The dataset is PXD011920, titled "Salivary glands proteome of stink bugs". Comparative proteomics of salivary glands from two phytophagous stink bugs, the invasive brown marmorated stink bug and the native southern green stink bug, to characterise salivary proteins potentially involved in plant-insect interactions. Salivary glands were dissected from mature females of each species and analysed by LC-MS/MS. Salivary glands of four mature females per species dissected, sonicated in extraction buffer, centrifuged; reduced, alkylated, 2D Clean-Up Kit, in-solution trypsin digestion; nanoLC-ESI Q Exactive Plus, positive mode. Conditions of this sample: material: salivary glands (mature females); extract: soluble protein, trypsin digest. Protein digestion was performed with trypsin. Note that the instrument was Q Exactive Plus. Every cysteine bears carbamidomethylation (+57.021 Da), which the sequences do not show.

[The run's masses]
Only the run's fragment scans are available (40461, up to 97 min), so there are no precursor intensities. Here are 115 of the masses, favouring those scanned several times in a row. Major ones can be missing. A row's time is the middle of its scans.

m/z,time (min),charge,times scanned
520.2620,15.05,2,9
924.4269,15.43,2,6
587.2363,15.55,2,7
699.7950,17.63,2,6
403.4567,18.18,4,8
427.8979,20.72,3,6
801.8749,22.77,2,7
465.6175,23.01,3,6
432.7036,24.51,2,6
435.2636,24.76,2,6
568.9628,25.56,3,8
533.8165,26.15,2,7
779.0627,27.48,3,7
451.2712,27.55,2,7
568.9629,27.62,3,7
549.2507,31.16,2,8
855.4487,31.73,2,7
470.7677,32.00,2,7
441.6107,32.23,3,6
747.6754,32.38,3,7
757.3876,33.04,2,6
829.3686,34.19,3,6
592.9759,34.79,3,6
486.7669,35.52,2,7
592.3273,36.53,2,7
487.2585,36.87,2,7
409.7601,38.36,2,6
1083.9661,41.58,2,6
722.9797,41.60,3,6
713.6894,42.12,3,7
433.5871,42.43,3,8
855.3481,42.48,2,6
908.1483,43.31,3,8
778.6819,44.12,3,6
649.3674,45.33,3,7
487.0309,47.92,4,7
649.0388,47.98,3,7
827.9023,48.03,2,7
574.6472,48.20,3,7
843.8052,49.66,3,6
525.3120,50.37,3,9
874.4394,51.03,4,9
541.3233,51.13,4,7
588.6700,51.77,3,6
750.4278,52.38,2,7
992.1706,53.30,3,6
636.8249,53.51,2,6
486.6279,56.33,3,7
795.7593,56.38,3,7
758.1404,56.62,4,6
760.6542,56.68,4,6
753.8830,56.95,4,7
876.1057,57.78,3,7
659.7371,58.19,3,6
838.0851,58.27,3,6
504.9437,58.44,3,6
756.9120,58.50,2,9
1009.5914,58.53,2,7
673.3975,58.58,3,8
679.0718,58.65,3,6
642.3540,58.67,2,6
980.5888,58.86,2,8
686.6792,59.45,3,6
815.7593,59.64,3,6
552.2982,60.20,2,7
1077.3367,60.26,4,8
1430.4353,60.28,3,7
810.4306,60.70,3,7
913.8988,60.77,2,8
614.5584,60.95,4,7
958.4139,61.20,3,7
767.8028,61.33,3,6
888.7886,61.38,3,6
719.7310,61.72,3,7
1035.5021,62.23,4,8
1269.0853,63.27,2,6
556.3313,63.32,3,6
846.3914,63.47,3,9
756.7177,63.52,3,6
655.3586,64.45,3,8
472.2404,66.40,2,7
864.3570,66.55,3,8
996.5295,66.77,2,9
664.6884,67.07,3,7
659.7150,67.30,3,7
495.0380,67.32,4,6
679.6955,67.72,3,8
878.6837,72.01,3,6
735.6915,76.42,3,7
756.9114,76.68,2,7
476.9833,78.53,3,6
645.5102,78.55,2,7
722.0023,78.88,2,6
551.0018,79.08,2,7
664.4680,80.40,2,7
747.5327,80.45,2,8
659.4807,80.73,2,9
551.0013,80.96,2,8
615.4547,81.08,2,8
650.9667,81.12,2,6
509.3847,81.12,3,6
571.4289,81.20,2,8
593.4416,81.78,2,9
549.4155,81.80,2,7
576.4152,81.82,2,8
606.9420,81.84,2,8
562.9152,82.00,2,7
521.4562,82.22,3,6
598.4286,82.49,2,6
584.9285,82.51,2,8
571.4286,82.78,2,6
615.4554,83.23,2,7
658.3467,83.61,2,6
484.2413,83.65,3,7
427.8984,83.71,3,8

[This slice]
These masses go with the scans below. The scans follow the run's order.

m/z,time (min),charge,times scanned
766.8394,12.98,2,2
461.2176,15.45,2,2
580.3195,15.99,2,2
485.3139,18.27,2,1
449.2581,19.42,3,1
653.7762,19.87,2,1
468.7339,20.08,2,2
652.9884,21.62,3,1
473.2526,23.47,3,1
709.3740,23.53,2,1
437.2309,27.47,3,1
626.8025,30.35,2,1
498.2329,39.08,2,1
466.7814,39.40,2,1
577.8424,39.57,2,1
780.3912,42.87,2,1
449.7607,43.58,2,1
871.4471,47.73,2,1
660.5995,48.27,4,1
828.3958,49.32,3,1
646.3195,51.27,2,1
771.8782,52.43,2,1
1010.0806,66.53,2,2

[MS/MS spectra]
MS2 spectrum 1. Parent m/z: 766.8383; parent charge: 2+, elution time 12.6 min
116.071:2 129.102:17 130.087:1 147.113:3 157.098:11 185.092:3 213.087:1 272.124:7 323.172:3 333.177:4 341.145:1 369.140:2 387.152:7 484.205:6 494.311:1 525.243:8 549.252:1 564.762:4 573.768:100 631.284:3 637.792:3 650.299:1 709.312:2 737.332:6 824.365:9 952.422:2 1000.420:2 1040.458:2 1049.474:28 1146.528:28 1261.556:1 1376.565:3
Marked peaks: 147.113 -> y1 +K, 333.177 -> y3 +GE, 549.252 -> y5 +SE, 650.299 -> y6 +T, 737.332 -> y7 +S, 824.365 -> y8 +S, 952.422 -> y9 +Q, 1049.474 -> y10 +P, 525.243 -> y10++, 1146.528 -> y11 +P, 573.768 -> y11++, 1261.556 -> y12 +D, 631.284 -> y12++, 157.098 -> b2 +GV, 272.124 -> b3 +D, 387.152 -> b4 +D, 484.205 -> b5 +P, 709.312 -> b7 +PQ, 130.087 -> y1-NH3, 564.762 -> y11-H2O++, 369.140 -> b4-H2O, 129.102 -> a2, 185.092 -> int DP-CO, 213.087 -> int DP, 323.172 -> int PPQ
Best hit: GVDDPPQSSTSEGEK (0.99)

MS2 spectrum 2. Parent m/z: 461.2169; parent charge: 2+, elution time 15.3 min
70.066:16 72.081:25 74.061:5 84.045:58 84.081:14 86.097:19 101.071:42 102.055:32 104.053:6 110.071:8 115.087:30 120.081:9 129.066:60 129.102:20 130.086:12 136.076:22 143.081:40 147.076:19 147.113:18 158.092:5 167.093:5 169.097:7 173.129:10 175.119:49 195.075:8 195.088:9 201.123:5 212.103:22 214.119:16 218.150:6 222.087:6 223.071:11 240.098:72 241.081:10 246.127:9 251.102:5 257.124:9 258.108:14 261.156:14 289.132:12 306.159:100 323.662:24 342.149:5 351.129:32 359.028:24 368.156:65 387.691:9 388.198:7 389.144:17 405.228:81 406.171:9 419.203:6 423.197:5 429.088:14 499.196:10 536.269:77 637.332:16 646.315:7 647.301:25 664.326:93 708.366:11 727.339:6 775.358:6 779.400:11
Marked peaks: 175.119 -> y1 +R, 306.159 -> y2 +M, 405.228 -> y3 +V, 536.269 -> y4 +M, 664.326 -> y5 +Q, 258.108 -> b2 +EQ, 158.092 -> y1-NH3, 289.132 -> y2-NH3, 388.198 -> y3-NH3, 647.301 -> y5-NH3, 775.358 -> y6-NH3, 240.098 -> b2-H2O, 241.081 -> b2-NH3, 368.156 -> b3-H2O, 499.196 -> b4-H2O, 102.055 -> a1, 257.124 -> int QQ, 72.081 -> imm(V), 84.045 -> imm(E-H2O), 101.071 -> imm(Q), 104.053 -> imm(M)
Best hit: EQQMVMR (0.90)

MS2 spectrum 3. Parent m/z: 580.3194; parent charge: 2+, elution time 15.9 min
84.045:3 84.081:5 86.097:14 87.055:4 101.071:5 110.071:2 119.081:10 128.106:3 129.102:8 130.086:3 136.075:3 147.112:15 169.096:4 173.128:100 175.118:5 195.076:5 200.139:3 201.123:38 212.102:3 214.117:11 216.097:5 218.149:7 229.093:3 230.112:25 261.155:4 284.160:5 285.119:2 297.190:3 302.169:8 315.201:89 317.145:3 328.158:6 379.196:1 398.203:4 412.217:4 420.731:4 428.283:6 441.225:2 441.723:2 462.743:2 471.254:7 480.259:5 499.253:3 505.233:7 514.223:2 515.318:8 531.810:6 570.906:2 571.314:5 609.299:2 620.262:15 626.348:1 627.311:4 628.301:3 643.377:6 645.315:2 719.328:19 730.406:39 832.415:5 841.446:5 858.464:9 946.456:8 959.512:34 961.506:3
Marked peaks: 147.112 -> y1 +K, 218.149 -> y2 +A, 315.201 -> y3 +P, 428.283 -> y4 +I, 515.318 -> y5 +S, 643.377 -> y6 +Q, 730.406 -> y7 +S, 858.464 -> y8 +Q, 959.512 -> y9 +T, 480.259 -> y9++, 201.123 -> b2 +SI, 302.169 -> b3 +T, 645.315 -> b6 +QSQ, 129.102 -> y1-H2O, 130.086 -> y1-NH3, 200.139 -> y2-H2O, 297.190 -> y3-H2O, 626.348 -> y6-NH3, 420.731 -> y8-H2O++, 471.254 -> y9-H2O++, 284.160 -> b3-H2O, 412.217 -> b4-H2O, 499.253 -> b5-H2O, 627.311 -> b6-H2O, 173.128 -> a2, 571.314 -> precursor-H2O++, 169.096 -> int PA, 212.102 -> int TQ-H2O, 216.097 -> int QS, 230.112 -> int TQ, 317.145 -> int TQS, 84.045 -> imm(Q-NH3), 84.081 -> imm(K-NH3), 86.097 -> imm(L/I), 101.071 -> imm(Q)
Best hit: SITQSQSIPAK (0.99)
Apparently also in the isolation window: VNNLVDSNER (2+), giving 175.118 -> y1, 214.117 -> b2, 328.158 -> b3, 505.233 -> y4, 620.262 -> y5, 719.328 -> y6, 832.415 -> y7, 946.456 -> y8

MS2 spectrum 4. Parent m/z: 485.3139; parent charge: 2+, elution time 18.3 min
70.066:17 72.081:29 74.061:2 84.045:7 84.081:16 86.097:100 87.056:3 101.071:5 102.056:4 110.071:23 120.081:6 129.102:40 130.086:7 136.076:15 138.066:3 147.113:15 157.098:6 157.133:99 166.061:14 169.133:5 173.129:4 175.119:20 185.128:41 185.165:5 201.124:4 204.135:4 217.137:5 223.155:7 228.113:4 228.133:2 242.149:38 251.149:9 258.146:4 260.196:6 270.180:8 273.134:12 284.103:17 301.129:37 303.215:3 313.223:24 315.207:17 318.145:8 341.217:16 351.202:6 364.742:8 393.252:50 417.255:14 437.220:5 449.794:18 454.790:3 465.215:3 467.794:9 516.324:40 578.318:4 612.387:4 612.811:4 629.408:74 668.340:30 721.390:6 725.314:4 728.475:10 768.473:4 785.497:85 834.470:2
Marked peaks: 175.119 -> y1 +R, 303.215 -> y2 +K, 417.255 -> y3 +N, 516.324 -> y4 +V, 629.408 -> y5 +I, 315.207 -> y5++, 728.475 -> y6 +V, 364.742 -> y6++, 785.497 -> y7 +G, 393.252 -> y7++, 449.794 -> y8++ +L, 185.128 -> b2 +AL, 242.149 -> b3 +G, 341.217 -> b4 +V, 612.387 -> y5-NH3, 768.473 -> y7-NH3, 157.133 -> a2, 313.223 -> a4, 129.102 -> int GV-CO, 157.098 -> int GV, 270.180 -> int LGV, 72.081 -> imm(V), 84.081 -> imm(K-NH3), 86.097 -> imm(L/I), 87.056 -> imm(N)
Best hit: ALGVIVNKR (0.99)

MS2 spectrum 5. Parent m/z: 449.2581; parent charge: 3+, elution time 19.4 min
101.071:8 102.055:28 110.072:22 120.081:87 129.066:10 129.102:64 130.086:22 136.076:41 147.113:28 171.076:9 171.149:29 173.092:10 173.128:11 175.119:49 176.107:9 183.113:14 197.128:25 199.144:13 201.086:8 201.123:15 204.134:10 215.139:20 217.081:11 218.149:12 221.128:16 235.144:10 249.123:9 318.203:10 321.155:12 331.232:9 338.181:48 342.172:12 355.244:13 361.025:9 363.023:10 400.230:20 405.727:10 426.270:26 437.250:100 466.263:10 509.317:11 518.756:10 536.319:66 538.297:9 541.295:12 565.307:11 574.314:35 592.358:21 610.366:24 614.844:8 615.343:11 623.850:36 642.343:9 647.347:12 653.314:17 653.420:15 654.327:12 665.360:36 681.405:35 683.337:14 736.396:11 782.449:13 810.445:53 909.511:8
Marked peaks: 175.119 -> y1 +R, 338.181 -> y2 +Y, 437.250 -> y3 +V, 536.319 -> y4 +V, 665.360 -> y5 +E, 736.396 -> y6 +A, 574.314 -> y10++, 623.850 -> y11++ +V, 199.144 -> b2 +VV, 355.244 -> b3 +R, 509.317 -> b5 +PG, 610.366 -> b6 +T, 681.405 -> b7 +A, 810.445 -> b8 +E, 405.727 -> b8++, 909.511 -> b9 +V, 321.155 -> y2-NH3, 647.347 -> y5-H2O, 565.307 -> y10-H2O++, 614.844 -> y11-H2O++, 592.358 -> b6-H2O, 171.149 -> a2, 782.449 -> a8, 173.092 -> int TA, 201.086 -> int AE, 102.055 -> imm(E), 136.076 -> imm(Y), 615.343 -> y11-H2O++ 13C
Best hit: VVRPGTAEVVYR (0.99)

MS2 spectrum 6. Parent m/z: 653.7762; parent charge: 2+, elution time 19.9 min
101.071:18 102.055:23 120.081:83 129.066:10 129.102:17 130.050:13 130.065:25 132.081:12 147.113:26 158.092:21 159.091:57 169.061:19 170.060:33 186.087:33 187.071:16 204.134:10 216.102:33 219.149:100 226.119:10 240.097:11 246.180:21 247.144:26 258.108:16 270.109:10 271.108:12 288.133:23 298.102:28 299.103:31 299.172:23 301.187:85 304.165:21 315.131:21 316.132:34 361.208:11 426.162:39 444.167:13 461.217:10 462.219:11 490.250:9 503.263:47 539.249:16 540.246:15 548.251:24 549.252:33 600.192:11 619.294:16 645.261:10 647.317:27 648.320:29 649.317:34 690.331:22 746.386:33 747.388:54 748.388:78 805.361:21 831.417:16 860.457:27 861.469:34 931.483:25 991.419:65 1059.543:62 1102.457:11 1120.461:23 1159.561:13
Marked peaks: 147.113 -> y1 +K, 246.180 -> y2 +V, 361.208 -> y3 +D, 490.250 -> y4 +E, 619.294 -> y5 +E, 690.331 -> y6 +A, 805.361 -> y7 +D, 991.419 -> y9 +GE, 1120.461 -> y10 +E, 316.132 -> b2 +WE, 129.102 -> y1-H2O, 1102.457 -> y10-H2O, 288.133 -> a2, 645.261 -> precursor-NH3++, 102.055 -> imm(E), 159.091 -> imm(W)
Best hit: WEGEDAEEDVK (0.99)

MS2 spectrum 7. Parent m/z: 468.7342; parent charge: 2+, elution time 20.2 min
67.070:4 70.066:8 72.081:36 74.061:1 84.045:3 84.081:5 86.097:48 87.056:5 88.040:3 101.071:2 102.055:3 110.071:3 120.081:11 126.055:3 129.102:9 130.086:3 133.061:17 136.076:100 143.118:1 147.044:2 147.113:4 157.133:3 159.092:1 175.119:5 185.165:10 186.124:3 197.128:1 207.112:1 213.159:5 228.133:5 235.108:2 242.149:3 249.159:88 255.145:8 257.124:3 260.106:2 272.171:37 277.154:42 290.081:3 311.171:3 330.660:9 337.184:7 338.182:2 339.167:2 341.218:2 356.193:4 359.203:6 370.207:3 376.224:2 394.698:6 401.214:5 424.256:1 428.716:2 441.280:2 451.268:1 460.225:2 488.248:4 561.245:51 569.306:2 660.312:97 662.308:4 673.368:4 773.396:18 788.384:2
Marked peaks: 175.119 -> y1 +R, 272.171 -> y2 +P, 401.214 -> y3 +E, 561.245 -> y4 +C, 660.312 -> y5 +V, 330.660 -> y5++, 773.396 -> y6 +L, 277.154 -> b2 +YL, 376.224 -> b3 +V, 255.145 -> y2-NH3, 249.159 -> a2, 460.225 -> precursor-NH3++, 185.165 -> int LV-CO, 213.159 -> int LV, 260.106 -> int VC, 290.081 -> int CE, 70.066 -> imm(P), 72.081 -> imm(V), 84.045 -> imm(E-H2O), 86.097 -> imm(L/I), 102.055 -> imm(E), 136.076 -> imm(Y)
Best hit: YLVCEPR (0.99)

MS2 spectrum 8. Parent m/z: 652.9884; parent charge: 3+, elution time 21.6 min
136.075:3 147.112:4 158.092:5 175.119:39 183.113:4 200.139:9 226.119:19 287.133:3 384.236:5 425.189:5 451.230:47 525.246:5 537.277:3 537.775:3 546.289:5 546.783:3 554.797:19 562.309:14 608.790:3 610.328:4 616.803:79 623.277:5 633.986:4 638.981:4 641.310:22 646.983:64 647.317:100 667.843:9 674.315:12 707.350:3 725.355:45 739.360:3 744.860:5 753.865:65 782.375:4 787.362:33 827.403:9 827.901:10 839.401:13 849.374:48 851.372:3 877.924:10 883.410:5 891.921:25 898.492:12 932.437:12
Marked peaks: 175.119 -> y1 +R, 451.230 -> y3 +FE, 226.119 -> y3++, 623.277 -> y5 +GD, 849.374 -> y7 +PE, 425.189 -> y7++, 616.803 -> y10++ +NLR, 674.315 -> y11++ +D, 787.362 -> y13++ +PE, 525.246 -> y13+++, 384.236 -> b3 +QVR, 610.328 -> b5 +PE, 725.355 -> b6 +D, 839.401 -> b7 +N, 554.797 -> b9++ +LR, 667.843 -> b11++ +PE, 753.865 -> b13++ +GD, 827.403 -> b14++ +F, 891.921 -> b15++ +E, 158.092 -> y1-NH3, 287.133 -> y2-NH3, 707.350 -> b6-H2O, 546.289 -> b9-NH3++, 744.860 -> b13-H2O++, 883.410 -> b15-NH3++, 200.139 -> a2, 646.983 -> precursor-H2O+++, 647.317 -> precursor-NH3+++, 827.901 -> b14++ 13C
Best hit: QVRPEDNLRPEGDFER (0.99)

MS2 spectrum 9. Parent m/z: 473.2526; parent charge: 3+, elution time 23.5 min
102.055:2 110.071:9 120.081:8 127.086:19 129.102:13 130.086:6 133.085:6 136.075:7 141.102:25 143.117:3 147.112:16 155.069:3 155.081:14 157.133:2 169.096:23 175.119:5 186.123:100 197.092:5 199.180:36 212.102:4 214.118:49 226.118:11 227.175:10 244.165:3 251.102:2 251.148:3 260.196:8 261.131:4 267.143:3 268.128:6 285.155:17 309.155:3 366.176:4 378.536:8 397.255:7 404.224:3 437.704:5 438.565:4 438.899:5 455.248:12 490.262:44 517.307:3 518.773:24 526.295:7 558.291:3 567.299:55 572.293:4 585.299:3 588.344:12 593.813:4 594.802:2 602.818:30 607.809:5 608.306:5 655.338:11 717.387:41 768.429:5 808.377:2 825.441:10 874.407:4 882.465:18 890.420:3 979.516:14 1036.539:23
Marked peaks: 147.112 -> y1 +K, 260.196 -> y2 +L, 397.255 -> y3 +H, 526.295 -> y4 +E, 655.338 -> y5 +E, 768.429 -> y6 +L, 825.441 -> y7 +G, 882.465 -> y8 +G, 979.516 -> y9 +P, 490.262 -> y9++, 1036.539 -> y10 +G, 518.773 -> y10++, 567.299 -> y11++ +P, 378.536 -> y11+++, 602.818 -> y12++ +A, 214.118 -> b2 +NV, 285.155 -> b3 +A, 129.102 -> y1-H2O, 130.086 -> y1-NH3, 404.224 -> y7-H2O++, 558.291 -> y11-H2O++, 593.813 -> y12-H2O++, 197.092 -> b2-NH3, 267.143 -> b3-H2O, 268.128 -> b3-NH3, 186.123 -> a2, 127.086 -> int PG-CO, 141.102 -> int AP-CO, 155.081 -> int PG, 169.096 -> int AP, 212.102 -> int GPG, 226.118 -> int APG, 251.148 -> int HL, 309.155 -> int PGPG, 366.176 -> int PGPGG, 102.055 -> imm(E), 110.071 -> imm(H)
Best hit: NVAPGPGGLEEHLK (0.99)

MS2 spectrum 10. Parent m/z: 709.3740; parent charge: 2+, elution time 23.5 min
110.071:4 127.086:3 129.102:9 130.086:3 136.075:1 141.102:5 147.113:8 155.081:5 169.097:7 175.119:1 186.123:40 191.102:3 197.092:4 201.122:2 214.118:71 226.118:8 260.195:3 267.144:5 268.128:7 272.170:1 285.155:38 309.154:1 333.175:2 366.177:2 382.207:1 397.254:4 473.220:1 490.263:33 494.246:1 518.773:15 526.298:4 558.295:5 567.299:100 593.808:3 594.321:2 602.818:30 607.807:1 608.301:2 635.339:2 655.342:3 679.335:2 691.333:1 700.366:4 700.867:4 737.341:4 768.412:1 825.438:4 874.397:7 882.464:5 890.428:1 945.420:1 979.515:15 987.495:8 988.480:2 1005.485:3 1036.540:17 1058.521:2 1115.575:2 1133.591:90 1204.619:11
Same neutral mass as scan 9, in a different charge state and at about the same time. Shared peaks include that scan's y7, y8, y9, y9++, y10, y10++, y11++ and y12++.
Marked peaks: 147.113 -> y1 +K, 260.195 -> y2 +L, 397.254 -> y3 +H, 526.298 -> y4 +E, 655.342 -> y5 +E, 825.438 -> y7 +GL, 882.464 -> y8 +G, 979.515 -> y9 +P, 490.263 -> y9++, 1036.540 -> y10 +G, 518.773 -> y10++, 1133.591 -> y11 +P, 567.299 -> y11++, 1204.619 -> y12 +A, 602.818 -> y12++, 214.118 -> b2 +NV, 285.155 -> b3 +A, 382.207 -> b4 +P, 129.102 -> y1-H2O, 130.086 -> y1-NH3, 1115.575 -> y11-H2O, 558.295 -> y11-H2O++, 593.808 -> y12-H2O++, 197.092 -> b2-NH3, 267.144 -> b3-H2O, 268.128 -> b3-NH3, 186.123 -> a2, 700.366 -> precursor-H2O++, 700.867 -> precursor-NH3++, 127.086 -> int PG-CO, 141.102 -> int AP-CO, 155.081 -> int PG, 169.097 -> int AP, 226.118 -> int APG, 309.154 -> int PGPG, 366.177 -> int PGPGG, 110.071 -> imm(H)
Best hit: NVAPGPGGLEEHLK (0.99)

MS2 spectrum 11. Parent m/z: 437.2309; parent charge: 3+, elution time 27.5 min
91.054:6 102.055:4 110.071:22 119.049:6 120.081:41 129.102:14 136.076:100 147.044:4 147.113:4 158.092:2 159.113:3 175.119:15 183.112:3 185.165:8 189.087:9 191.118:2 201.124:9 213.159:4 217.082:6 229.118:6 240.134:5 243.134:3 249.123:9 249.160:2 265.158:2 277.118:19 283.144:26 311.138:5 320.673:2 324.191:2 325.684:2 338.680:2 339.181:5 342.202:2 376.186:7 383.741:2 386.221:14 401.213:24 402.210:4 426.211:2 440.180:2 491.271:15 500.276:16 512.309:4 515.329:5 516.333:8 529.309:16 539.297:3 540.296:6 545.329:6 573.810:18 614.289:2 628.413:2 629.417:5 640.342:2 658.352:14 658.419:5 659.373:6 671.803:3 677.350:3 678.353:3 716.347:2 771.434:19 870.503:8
Marked peaks: 175.119 -> y1 +R, 401.213 -> y3 +PE, 529.309 -> y4 +K, 265.158 -> y4++, 658.352 -> y5 +E, 771.434 -> y6 +L, 386.221 -> y6++, 870.503 -> y7 +V, 500.276 -> y8++ +E, 573.810 -> y9++ +F, 311.138 -> b2 +YF, 440.180 -> b3 +E, 158.092 -> y1-NH3, 640.342 -> y5-H2O, 320.673 -> y5-H2O++, 491.271 -> y8-H2O++, 283.144 -> a2, 185.165 -> int VL-CO, 201.124 -> int EV-CO, 213.159 -> int VL, 229.118 -> int EV, 243.134 -> int LE, 249.123 -> int FE-CO, 277.118 -> int FE, 324.191 -> int EVL-H2O, 342.202 -> int EVL, 376.186 -> int FEV, 102.055 -> imm(E), 120.081 -> imm(F), 136.076 -> imm(Y)
Best hit: YFEVLEKPER (0.99)

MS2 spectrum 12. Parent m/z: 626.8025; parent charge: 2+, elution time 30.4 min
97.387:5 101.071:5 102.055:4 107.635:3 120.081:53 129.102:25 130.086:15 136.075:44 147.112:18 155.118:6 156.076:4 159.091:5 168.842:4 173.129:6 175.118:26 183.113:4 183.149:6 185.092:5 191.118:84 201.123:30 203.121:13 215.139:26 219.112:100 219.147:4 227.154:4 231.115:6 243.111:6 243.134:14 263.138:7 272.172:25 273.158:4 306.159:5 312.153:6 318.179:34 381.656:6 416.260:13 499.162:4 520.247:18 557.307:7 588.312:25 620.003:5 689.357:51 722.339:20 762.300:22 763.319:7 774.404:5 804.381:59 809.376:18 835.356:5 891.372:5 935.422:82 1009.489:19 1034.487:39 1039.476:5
Marked peaks: 175.118 -> y1 +R, 416.260 -> y3 +LQ, 588.312 -> y5 +GD, 689.357 -> y6 +T, 804.381 -> y7 +D, 935.422 -> y8 +M, 1034.487 -> y9 +V, 219.112 -> b2 +AF, 318.179 -> b3 +V, 191.118 -> a2, 203.121 -> int VM-CO, 231.115 -> int VM, 101.071 -> imm(Q), 120.081 -> imm(F)
Best hit: AFVMDTGDLQR (0.99)

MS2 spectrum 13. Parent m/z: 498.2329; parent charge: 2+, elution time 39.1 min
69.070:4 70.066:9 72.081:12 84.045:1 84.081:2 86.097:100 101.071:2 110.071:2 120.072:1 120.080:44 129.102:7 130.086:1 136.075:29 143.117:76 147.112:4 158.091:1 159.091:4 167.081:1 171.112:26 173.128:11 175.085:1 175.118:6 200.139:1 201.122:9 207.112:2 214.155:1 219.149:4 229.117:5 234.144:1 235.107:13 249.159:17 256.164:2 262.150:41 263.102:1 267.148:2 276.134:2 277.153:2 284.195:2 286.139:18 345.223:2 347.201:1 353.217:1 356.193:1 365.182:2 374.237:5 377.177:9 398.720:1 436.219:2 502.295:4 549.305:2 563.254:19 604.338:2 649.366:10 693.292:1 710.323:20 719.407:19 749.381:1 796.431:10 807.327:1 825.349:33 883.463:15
Marked peaks: 175.118 -> y1 +R, 262.150 -> y2 +S, 377.177 -> y3 +D, 563.254 -> y4 +W, 710.323 -> y5 +F, 825.349 -> y6 +D, 171.112 -> b2 +GI, 286.139 -> b3 +D, 158.091 -> y1-NH3, 693.292 -> y5-NH3, 143.117 -> a2, 201.122 -> int ID-CO, 229.117 -> int ID, 235.107 -> int DF-CO, 263.102 -> int DF, 86.097 -> imm(L/I), 120.080 -> imm(F), 159.091 -> imm(W)
Best hit: GIDFWDSR (0.99)

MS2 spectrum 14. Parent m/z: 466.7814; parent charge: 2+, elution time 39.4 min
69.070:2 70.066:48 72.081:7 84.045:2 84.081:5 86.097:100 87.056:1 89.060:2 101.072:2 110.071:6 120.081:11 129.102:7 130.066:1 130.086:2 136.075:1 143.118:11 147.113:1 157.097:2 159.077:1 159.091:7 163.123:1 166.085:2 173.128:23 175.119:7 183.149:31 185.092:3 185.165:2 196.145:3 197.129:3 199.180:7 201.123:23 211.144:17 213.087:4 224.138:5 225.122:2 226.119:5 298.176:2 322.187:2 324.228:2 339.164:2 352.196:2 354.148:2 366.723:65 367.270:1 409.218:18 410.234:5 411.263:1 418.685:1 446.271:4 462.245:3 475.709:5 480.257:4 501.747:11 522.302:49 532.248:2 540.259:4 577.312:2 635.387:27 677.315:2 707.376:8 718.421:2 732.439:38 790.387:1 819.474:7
Marked peaks: 175.119 -> y1 +R, 322.187 -> y2 +F, 409.218 -> y3 +S, 522.302 -> y4 +I, 635.387 -> y5 +L, 732.439 -> y6 +P, 366.723 -> y6++, 819.474 -> y7 +S, 201.123 -> b2 +IS, 298.176 -> b3 +P, 411.263 -> b4 +L, 173.128 -> a2, 157.097 -> int SP-CO, 183.149 -> int PL-CO, 185.092 -> int SP, 211.144 -> int PL, 324.228 -> int PLI, 70.066 -> imm(P), 86.097 -> imm(L/I), 120.081 -> imm(F)
Best hit: ISPLISFR (0.99)

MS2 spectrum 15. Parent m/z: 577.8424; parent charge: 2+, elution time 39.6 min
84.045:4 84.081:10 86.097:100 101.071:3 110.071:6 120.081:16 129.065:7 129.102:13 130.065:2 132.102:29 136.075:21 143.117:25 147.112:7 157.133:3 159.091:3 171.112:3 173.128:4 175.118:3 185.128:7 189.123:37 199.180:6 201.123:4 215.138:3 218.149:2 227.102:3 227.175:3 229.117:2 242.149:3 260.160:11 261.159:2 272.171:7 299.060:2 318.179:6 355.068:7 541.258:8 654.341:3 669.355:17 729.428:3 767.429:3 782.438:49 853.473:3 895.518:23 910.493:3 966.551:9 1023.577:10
Marked peaks: 132.102 -> y1 +I, 189.123 -> y2 +G, 260.160 -> y3 +A, 669.355 -> b6, 782.438 -> b7 +I, 895.518 -> b8 +L, 966.551 -> b9 +A, 1023.577 -> b10 +G, 171.112 -> y2-H2O, 242.149 -> y3-H2O, 101.071 -> int AG-CO, 129.065 -> int AG, 157.133 -> int LA-CO, 185.128 -> int LA, 199.180 -> int II-CO, 227.175 -> int II, 541.258 -> int PNSEI, 654.341 -> int PNSEII, 84.045 -> imm(E-H2O), 84.081 -> imm(K-NH3), 86.097 -> imm(L/I)
Best hit: KPNSEIILAGI (0.99)

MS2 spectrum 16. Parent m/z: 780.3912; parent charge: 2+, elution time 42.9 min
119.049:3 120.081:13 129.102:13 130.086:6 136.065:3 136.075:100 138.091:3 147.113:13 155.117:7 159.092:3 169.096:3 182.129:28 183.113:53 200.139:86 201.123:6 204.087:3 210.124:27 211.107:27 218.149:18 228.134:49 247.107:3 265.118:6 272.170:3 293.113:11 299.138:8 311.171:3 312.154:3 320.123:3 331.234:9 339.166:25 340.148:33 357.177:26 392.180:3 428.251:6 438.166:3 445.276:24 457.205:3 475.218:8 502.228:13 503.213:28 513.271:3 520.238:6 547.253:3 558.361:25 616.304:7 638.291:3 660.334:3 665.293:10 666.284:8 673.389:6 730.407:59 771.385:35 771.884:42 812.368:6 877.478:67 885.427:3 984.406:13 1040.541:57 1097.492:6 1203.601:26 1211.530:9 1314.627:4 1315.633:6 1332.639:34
Marked peaks: 147.113 -> y1 +K, 218.149 -> y2 +A, 331.234 -> y3 +L, 445.276 -> y4 +N, 558.361 -> y5 +I, 673.389 -> y6 +D, 730.407 -> y7 +G, 877.478 -> y8 +F, 1040.541 -> y9 +Y, 1203.601 -> y10 +Y, 1332.639 -> y11 +E, 228.134 -> b2 +QV, 357.177 -> b3 +E, 520.238 -> b4 +Y, 129.102 -> y1-H2O, 130.086 -> y1-NH3, 201.123 -> y2-NH3, 428.251 -> y4-NH3, 1314.627 -> y11-H2O, 210.124 -> b2-H2O, 211.107 -> b2-NH3, 339.166 -> b3-H2O, 340.148 -> b3-NH3, 502.228 -> b4-H2O, 503.213 -> b4-NH3, 665.293 -> b5-H2O, 812.368 -> b6-H2O, 984.406 -> b8-H2O, 1097.492 -> b9-H2O, 1211.530 -> b10-H2O, 200.139 -> a2, 771.385 -> precursor-H2O++, 265.118 -> int EY-CO, 293.113 -> int EY, 320.123 -> int FGD, 392.180 -> int VEY, 120.081 -> imm(F), 136.075 -> imm(Y), 771.884 -> precursor-H2O++ 13C, 1315.633 -> y11-H2O 13C
Best hit: QVEYYFGDINLAK (0.99)

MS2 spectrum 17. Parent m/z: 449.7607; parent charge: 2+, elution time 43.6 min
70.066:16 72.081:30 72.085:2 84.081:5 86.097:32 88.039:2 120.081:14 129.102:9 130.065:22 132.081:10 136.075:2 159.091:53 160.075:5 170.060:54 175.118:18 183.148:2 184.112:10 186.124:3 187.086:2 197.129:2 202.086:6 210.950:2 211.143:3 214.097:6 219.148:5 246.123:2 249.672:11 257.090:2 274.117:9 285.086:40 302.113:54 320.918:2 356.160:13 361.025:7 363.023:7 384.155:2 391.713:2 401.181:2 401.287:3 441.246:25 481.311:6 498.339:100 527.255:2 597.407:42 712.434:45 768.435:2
Marked peaks: none made
Best hit: none found

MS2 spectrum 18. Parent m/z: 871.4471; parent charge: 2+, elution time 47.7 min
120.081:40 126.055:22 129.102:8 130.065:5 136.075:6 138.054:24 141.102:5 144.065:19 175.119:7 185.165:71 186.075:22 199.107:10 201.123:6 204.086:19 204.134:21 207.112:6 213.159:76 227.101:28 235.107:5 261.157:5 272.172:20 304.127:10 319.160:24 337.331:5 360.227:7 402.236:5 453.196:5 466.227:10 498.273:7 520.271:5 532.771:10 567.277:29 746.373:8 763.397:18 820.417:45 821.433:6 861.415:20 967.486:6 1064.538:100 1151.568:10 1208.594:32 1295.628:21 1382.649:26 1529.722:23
Marked peaks: 204.134 -> y2 +GK, 319.160 -> y3 +N[+0.9840], 466.227 -> y4 +F, 567.277 -> y5 +T, 763.397 -> y7 +PV, 820.417 -> y8 +G, 967.486 -> y9 +F, 1064.538 -> y10 +P, 532.771 -> y10++, 1151.568 -> y11 +S, 1208.594 -> y12 +G, 1295.628 -> y13 +S, 1382.649 -> y14 +S, 1529.722 -> y15 +F, 213.159 -> b2 +VI, 360.227 -> b3 +F, 129.102 -> y1-H2O, 746.373 -> y7-NH3, 185.165 -> a2, 201.123 -> int VT, 207.112 -> int FS-CO, 235.107 -> int FS, 261.157 -> int IF, 498.273 -> int PFGPV, 120.081 -> imm(F)
Best hit: VIFSSGSPFGPVTFN[+0.9840]GK (0.99)

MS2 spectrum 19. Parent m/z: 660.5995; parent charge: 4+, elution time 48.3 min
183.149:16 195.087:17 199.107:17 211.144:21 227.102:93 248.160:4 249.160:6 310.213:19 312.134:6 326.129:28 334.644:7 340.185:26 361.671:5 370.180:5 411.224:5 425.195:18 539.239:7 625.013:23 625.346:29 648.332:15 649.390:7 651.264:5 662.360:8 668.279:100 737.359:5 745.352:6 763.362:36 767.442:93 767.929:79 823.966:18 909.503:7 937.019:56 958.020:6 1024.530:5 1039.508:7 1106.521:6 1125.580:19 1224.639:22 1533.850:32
Marked peaks: 248.160 -> y2 +TK, 411.224 -> y3 +Y, 909.503 -> y7, 1024.530 -> y8 +D, 1125.580 -> y9 +T, 1224.639 -> y10 +V, 662.360 -> y11++ +V, 1533.850 -> y13 +PL, 823.966 -> y14++ +I, 937.019 -> y16++ +PE, 625.013 -> y16+++, 195.087 -> b2 +GH, 326.129 -> b3 +M, 425.195 -> b4 +V, 539.239 -> b5 +N, 668.279 -> b6 +E, 334.644 -> b6++, 1106.521 -> b10, 183.149 -> int IP-CO, 199.107 -> int PE-CO, 211.144 -> int IP, 227.102 -> int PE, 310.213 -> int PLV, 340.185 -> int PEI, 649.390 -> int PEIPLV, 625.346 -> y16+++ 13C
Best hit: GHMVNEVPEIPLVVTDKIQEYTK (0.99)

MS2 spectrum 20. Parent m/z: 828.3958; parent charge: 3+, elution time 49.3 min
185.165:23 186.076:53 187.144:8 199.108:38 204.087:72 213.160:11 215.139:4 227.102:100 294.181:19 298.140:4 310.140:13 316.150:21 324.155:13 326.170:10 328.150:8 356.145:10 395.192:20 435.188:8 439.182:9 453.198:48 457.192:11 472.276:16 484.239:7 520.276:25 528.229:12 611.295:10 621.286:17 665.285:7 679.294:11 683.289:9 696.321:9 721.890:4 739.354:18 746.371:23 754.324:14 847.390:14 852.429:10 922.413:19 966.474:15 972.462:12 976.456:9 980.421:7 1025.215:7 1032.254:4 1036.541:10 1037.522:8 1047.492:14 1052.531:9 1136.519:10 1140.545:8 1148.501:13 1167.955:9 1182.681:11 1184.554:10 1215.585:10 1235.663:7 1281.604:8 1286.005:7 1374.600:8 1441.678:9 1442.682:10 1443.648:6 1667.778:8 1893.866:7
Marked peaks: 611.295 -> y4, 739.354 -> y5 +Q, 852.429 -> y6 +L, 966.474 -> y7 +N, 1184.554 -> y9 +SM, 213.160 -> b2 +VL, 1281.604 -> b11-H2O, 185.165 -> a2
Best hit: VLYNDDHIESLSMNLQCYLR (0.90)

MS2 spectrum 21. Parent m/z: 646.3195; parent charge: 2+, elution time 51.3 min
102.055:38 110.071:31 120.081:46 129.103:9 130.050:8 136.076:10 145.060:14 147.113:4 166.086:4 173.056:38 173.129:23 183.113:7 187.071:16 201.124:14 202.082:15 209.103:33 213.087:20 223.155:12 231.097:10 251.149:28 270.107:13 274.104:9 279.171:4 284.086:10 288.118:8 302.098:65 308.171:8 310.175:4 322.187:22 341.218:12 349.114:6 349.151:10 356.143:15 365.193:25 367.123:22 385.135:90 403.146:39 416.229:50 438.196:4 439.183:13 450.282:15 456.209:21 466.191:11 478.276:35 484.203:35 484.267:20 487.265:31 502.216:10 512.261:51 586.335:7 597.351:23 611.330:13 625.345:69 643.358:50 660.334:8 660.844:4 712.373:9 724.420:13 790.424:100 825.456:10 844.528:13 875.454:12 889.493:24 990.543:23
Marked peaks: 166.086 -> y1 +F, 279.171 -> y2 +I, 416.229 -> y3 +H, 487.265 -> y4 +A, 586.335 -> y5 +V, 643.358 -> y6 +G, 790.424 -> y7 +F, 889.493 -> y8 +V, 990.543 -> y9 +T, 173.056 -> b2 +DG, 302.098 -> b3 +E, 403.146 -> b4 +T, 502.216 -> b5 +V, 284.086 -> b3-H2O, 385.135 -> b4-H2O, 484.203 -> b5-H2O, 145.060 -> a2, 274.104 -> a3, 173.129 -> int TV-CO, 183.113 -> int TV-H2O, 187.071 -> int GE, 201.124 -> int TV, 209.103 -> int AH, 213.087 -> int ET-H2O, 223.155 -> int HI-CO, 231.097 -> int ET, 251.149 -> int HI, 270.107 -> int GET-H2O, 288.118 -> int GET, 308.171 -> int VAH, 322.187 -> int AHI, 365.193 -> int GVAH, 102.055 -> imm(E), 110.071 -> imm(H), 120.081 -> imm(F)
Best hit: DGETVFGVAHIF (0.99)

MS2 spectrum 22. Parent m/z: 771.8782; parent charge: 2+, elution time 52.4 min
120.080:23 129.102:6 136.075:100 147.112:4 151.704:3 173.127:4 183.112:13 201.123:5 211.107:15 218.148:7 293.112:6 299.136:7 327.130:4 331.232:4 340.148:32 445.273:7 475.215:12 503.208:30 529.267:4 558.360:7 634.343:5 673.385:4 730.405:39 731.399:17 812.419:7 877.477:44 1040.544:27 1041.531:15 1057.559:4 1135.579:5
Relative to scan 16, the neutral mass is about 17.03 Da lighter. The peaks in common include scan 16's y2, y3, y4, y5, y6, y7, y8 and y9. Moved by the same mass: that scan's b2 to 211.107, b3 to 340.148, b4 to 503.208.
Marked peaks: 147.112 -> y1 +K, 218.148 -> y2 +A, 331.232 -> y3 +L, 445.273 -> y4 +N, 558.360 -> y5 +I, 673.385 -> y6 +D, 730.405 -> y7 +G, 877.477 -> y8 +F, 1040.544 -> y9 +Y, 211.107 -> b2 +[-17.0265]-QV, 340.148 -> b3 +E, 503.208 -> b4 +Y, 129.102 -> y1-H2O, 201.123 -> y2-NH3, 183.112 -> a2, 475.215 -> a4, 293.112 -> int EY, 299.136 -> int YY-CO, 327.130 -> int YY, 120.080 -> imm(F), 136.075 -> imm(Y)
Best hit: [-17.0265]-QVEYYFGDINLAK (0.99)

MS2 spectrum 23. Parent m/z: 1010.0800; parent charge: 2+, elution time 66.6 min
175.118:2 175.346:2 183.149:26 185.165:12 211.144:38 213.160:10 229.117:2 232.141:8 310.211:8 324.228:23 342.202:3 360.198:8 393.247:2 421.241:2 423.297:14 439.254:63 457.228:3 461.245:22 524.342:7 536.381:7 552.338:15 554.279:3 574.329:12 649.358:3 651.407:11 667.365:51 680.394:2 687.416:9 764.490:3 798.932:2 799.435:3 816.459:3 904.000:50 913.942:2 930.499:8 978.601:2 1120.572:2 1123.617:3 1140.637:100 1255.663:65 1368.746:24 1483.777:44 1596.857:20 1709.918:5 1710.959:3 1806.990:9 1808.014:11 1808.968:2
Marked peaks: 175.118 -> y1 +R, 232.141 -> y2 +G, 360.198 -> y3 +Q, 461.245 -> y4 +T, 574.329 -> y5 +L, 687.416 -> y6 +L, 816.459 -> y7 +E, 930.499 -> y8 +N, 1140.637 -> y10 +PI, 1255.663 -> y11 +D, 1368.746 -> y12 +I, 1483.777 -> y13 +D, 1596.857 -> y14 +L, 798.932 -> y14++, 1806.990 -> y16 +PL, 904.000 -> y16++, 213.160 -> b2 +VI, 310.211 -> b3 +P, 423.297 -> b4 +L, 536.381 -> b5 +L, 651.407 -> b6 +D, 764.490 -> b7 +I, 799.435 -> y7-NH3, 1123.617 -> y10-NH3, 185.165 -> a2, 183.149 -> int IP-CO, 211.144 -> int IP, 229.117 -> int LD, 324.228 -> int IPL, 342.202 -> int LLD, 439.254 -> int PLLD, 457.228 -> int LDID, 552.338 -> int PLLDI, 667.365 -> int PLLDID, 680.394 -> int PINELL
Best hit: VIPLLDIDPINELLTQGR (0.99)

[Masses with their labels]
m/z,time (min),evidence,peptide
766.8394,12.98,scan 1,GVDDPPQSSTSEGEK
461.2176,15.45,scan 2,EQQMVMR
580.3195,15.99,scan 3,SITQSQSIPAK
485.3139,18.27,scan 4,ALGVIVNKR
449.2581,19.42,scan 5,VVRPGTAEVVYR
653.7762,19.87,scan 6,WEGEDAEEDVK
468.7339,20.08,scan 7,YLVCEPR
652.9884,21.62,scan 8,QVRPEDNLRPEGDFER
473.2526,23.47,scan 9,NVAPGPGGLEEHLK
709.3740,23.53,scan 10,NVAPGPGGLEEHLK
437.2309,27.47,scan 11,YFEVLEKPER
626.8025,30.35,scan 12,AFVMDTGDLQR
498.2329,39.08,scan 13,GIDFWDSR
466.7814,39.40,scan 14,ISPLISFR
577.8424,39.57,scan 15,KPNSEIILAGI
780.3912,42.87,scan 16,QVEYYFGDINLAK
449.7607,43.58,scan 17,unassigned
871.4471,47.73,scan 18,VIFSSGSPFGPVTFN[+0.9840]GK
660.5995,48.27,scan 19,GHMVNEVPEIPLVVTDKIQEYTK
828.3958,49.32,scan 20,VLYNDDHIESLSMNLQCYLR
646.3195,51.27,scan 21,DGETVFGVAHIF
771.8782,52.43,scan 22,[-17.0265]-QVEYYFGDINLAK
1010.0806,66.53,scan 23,VIPLLDIDPINELLTQGR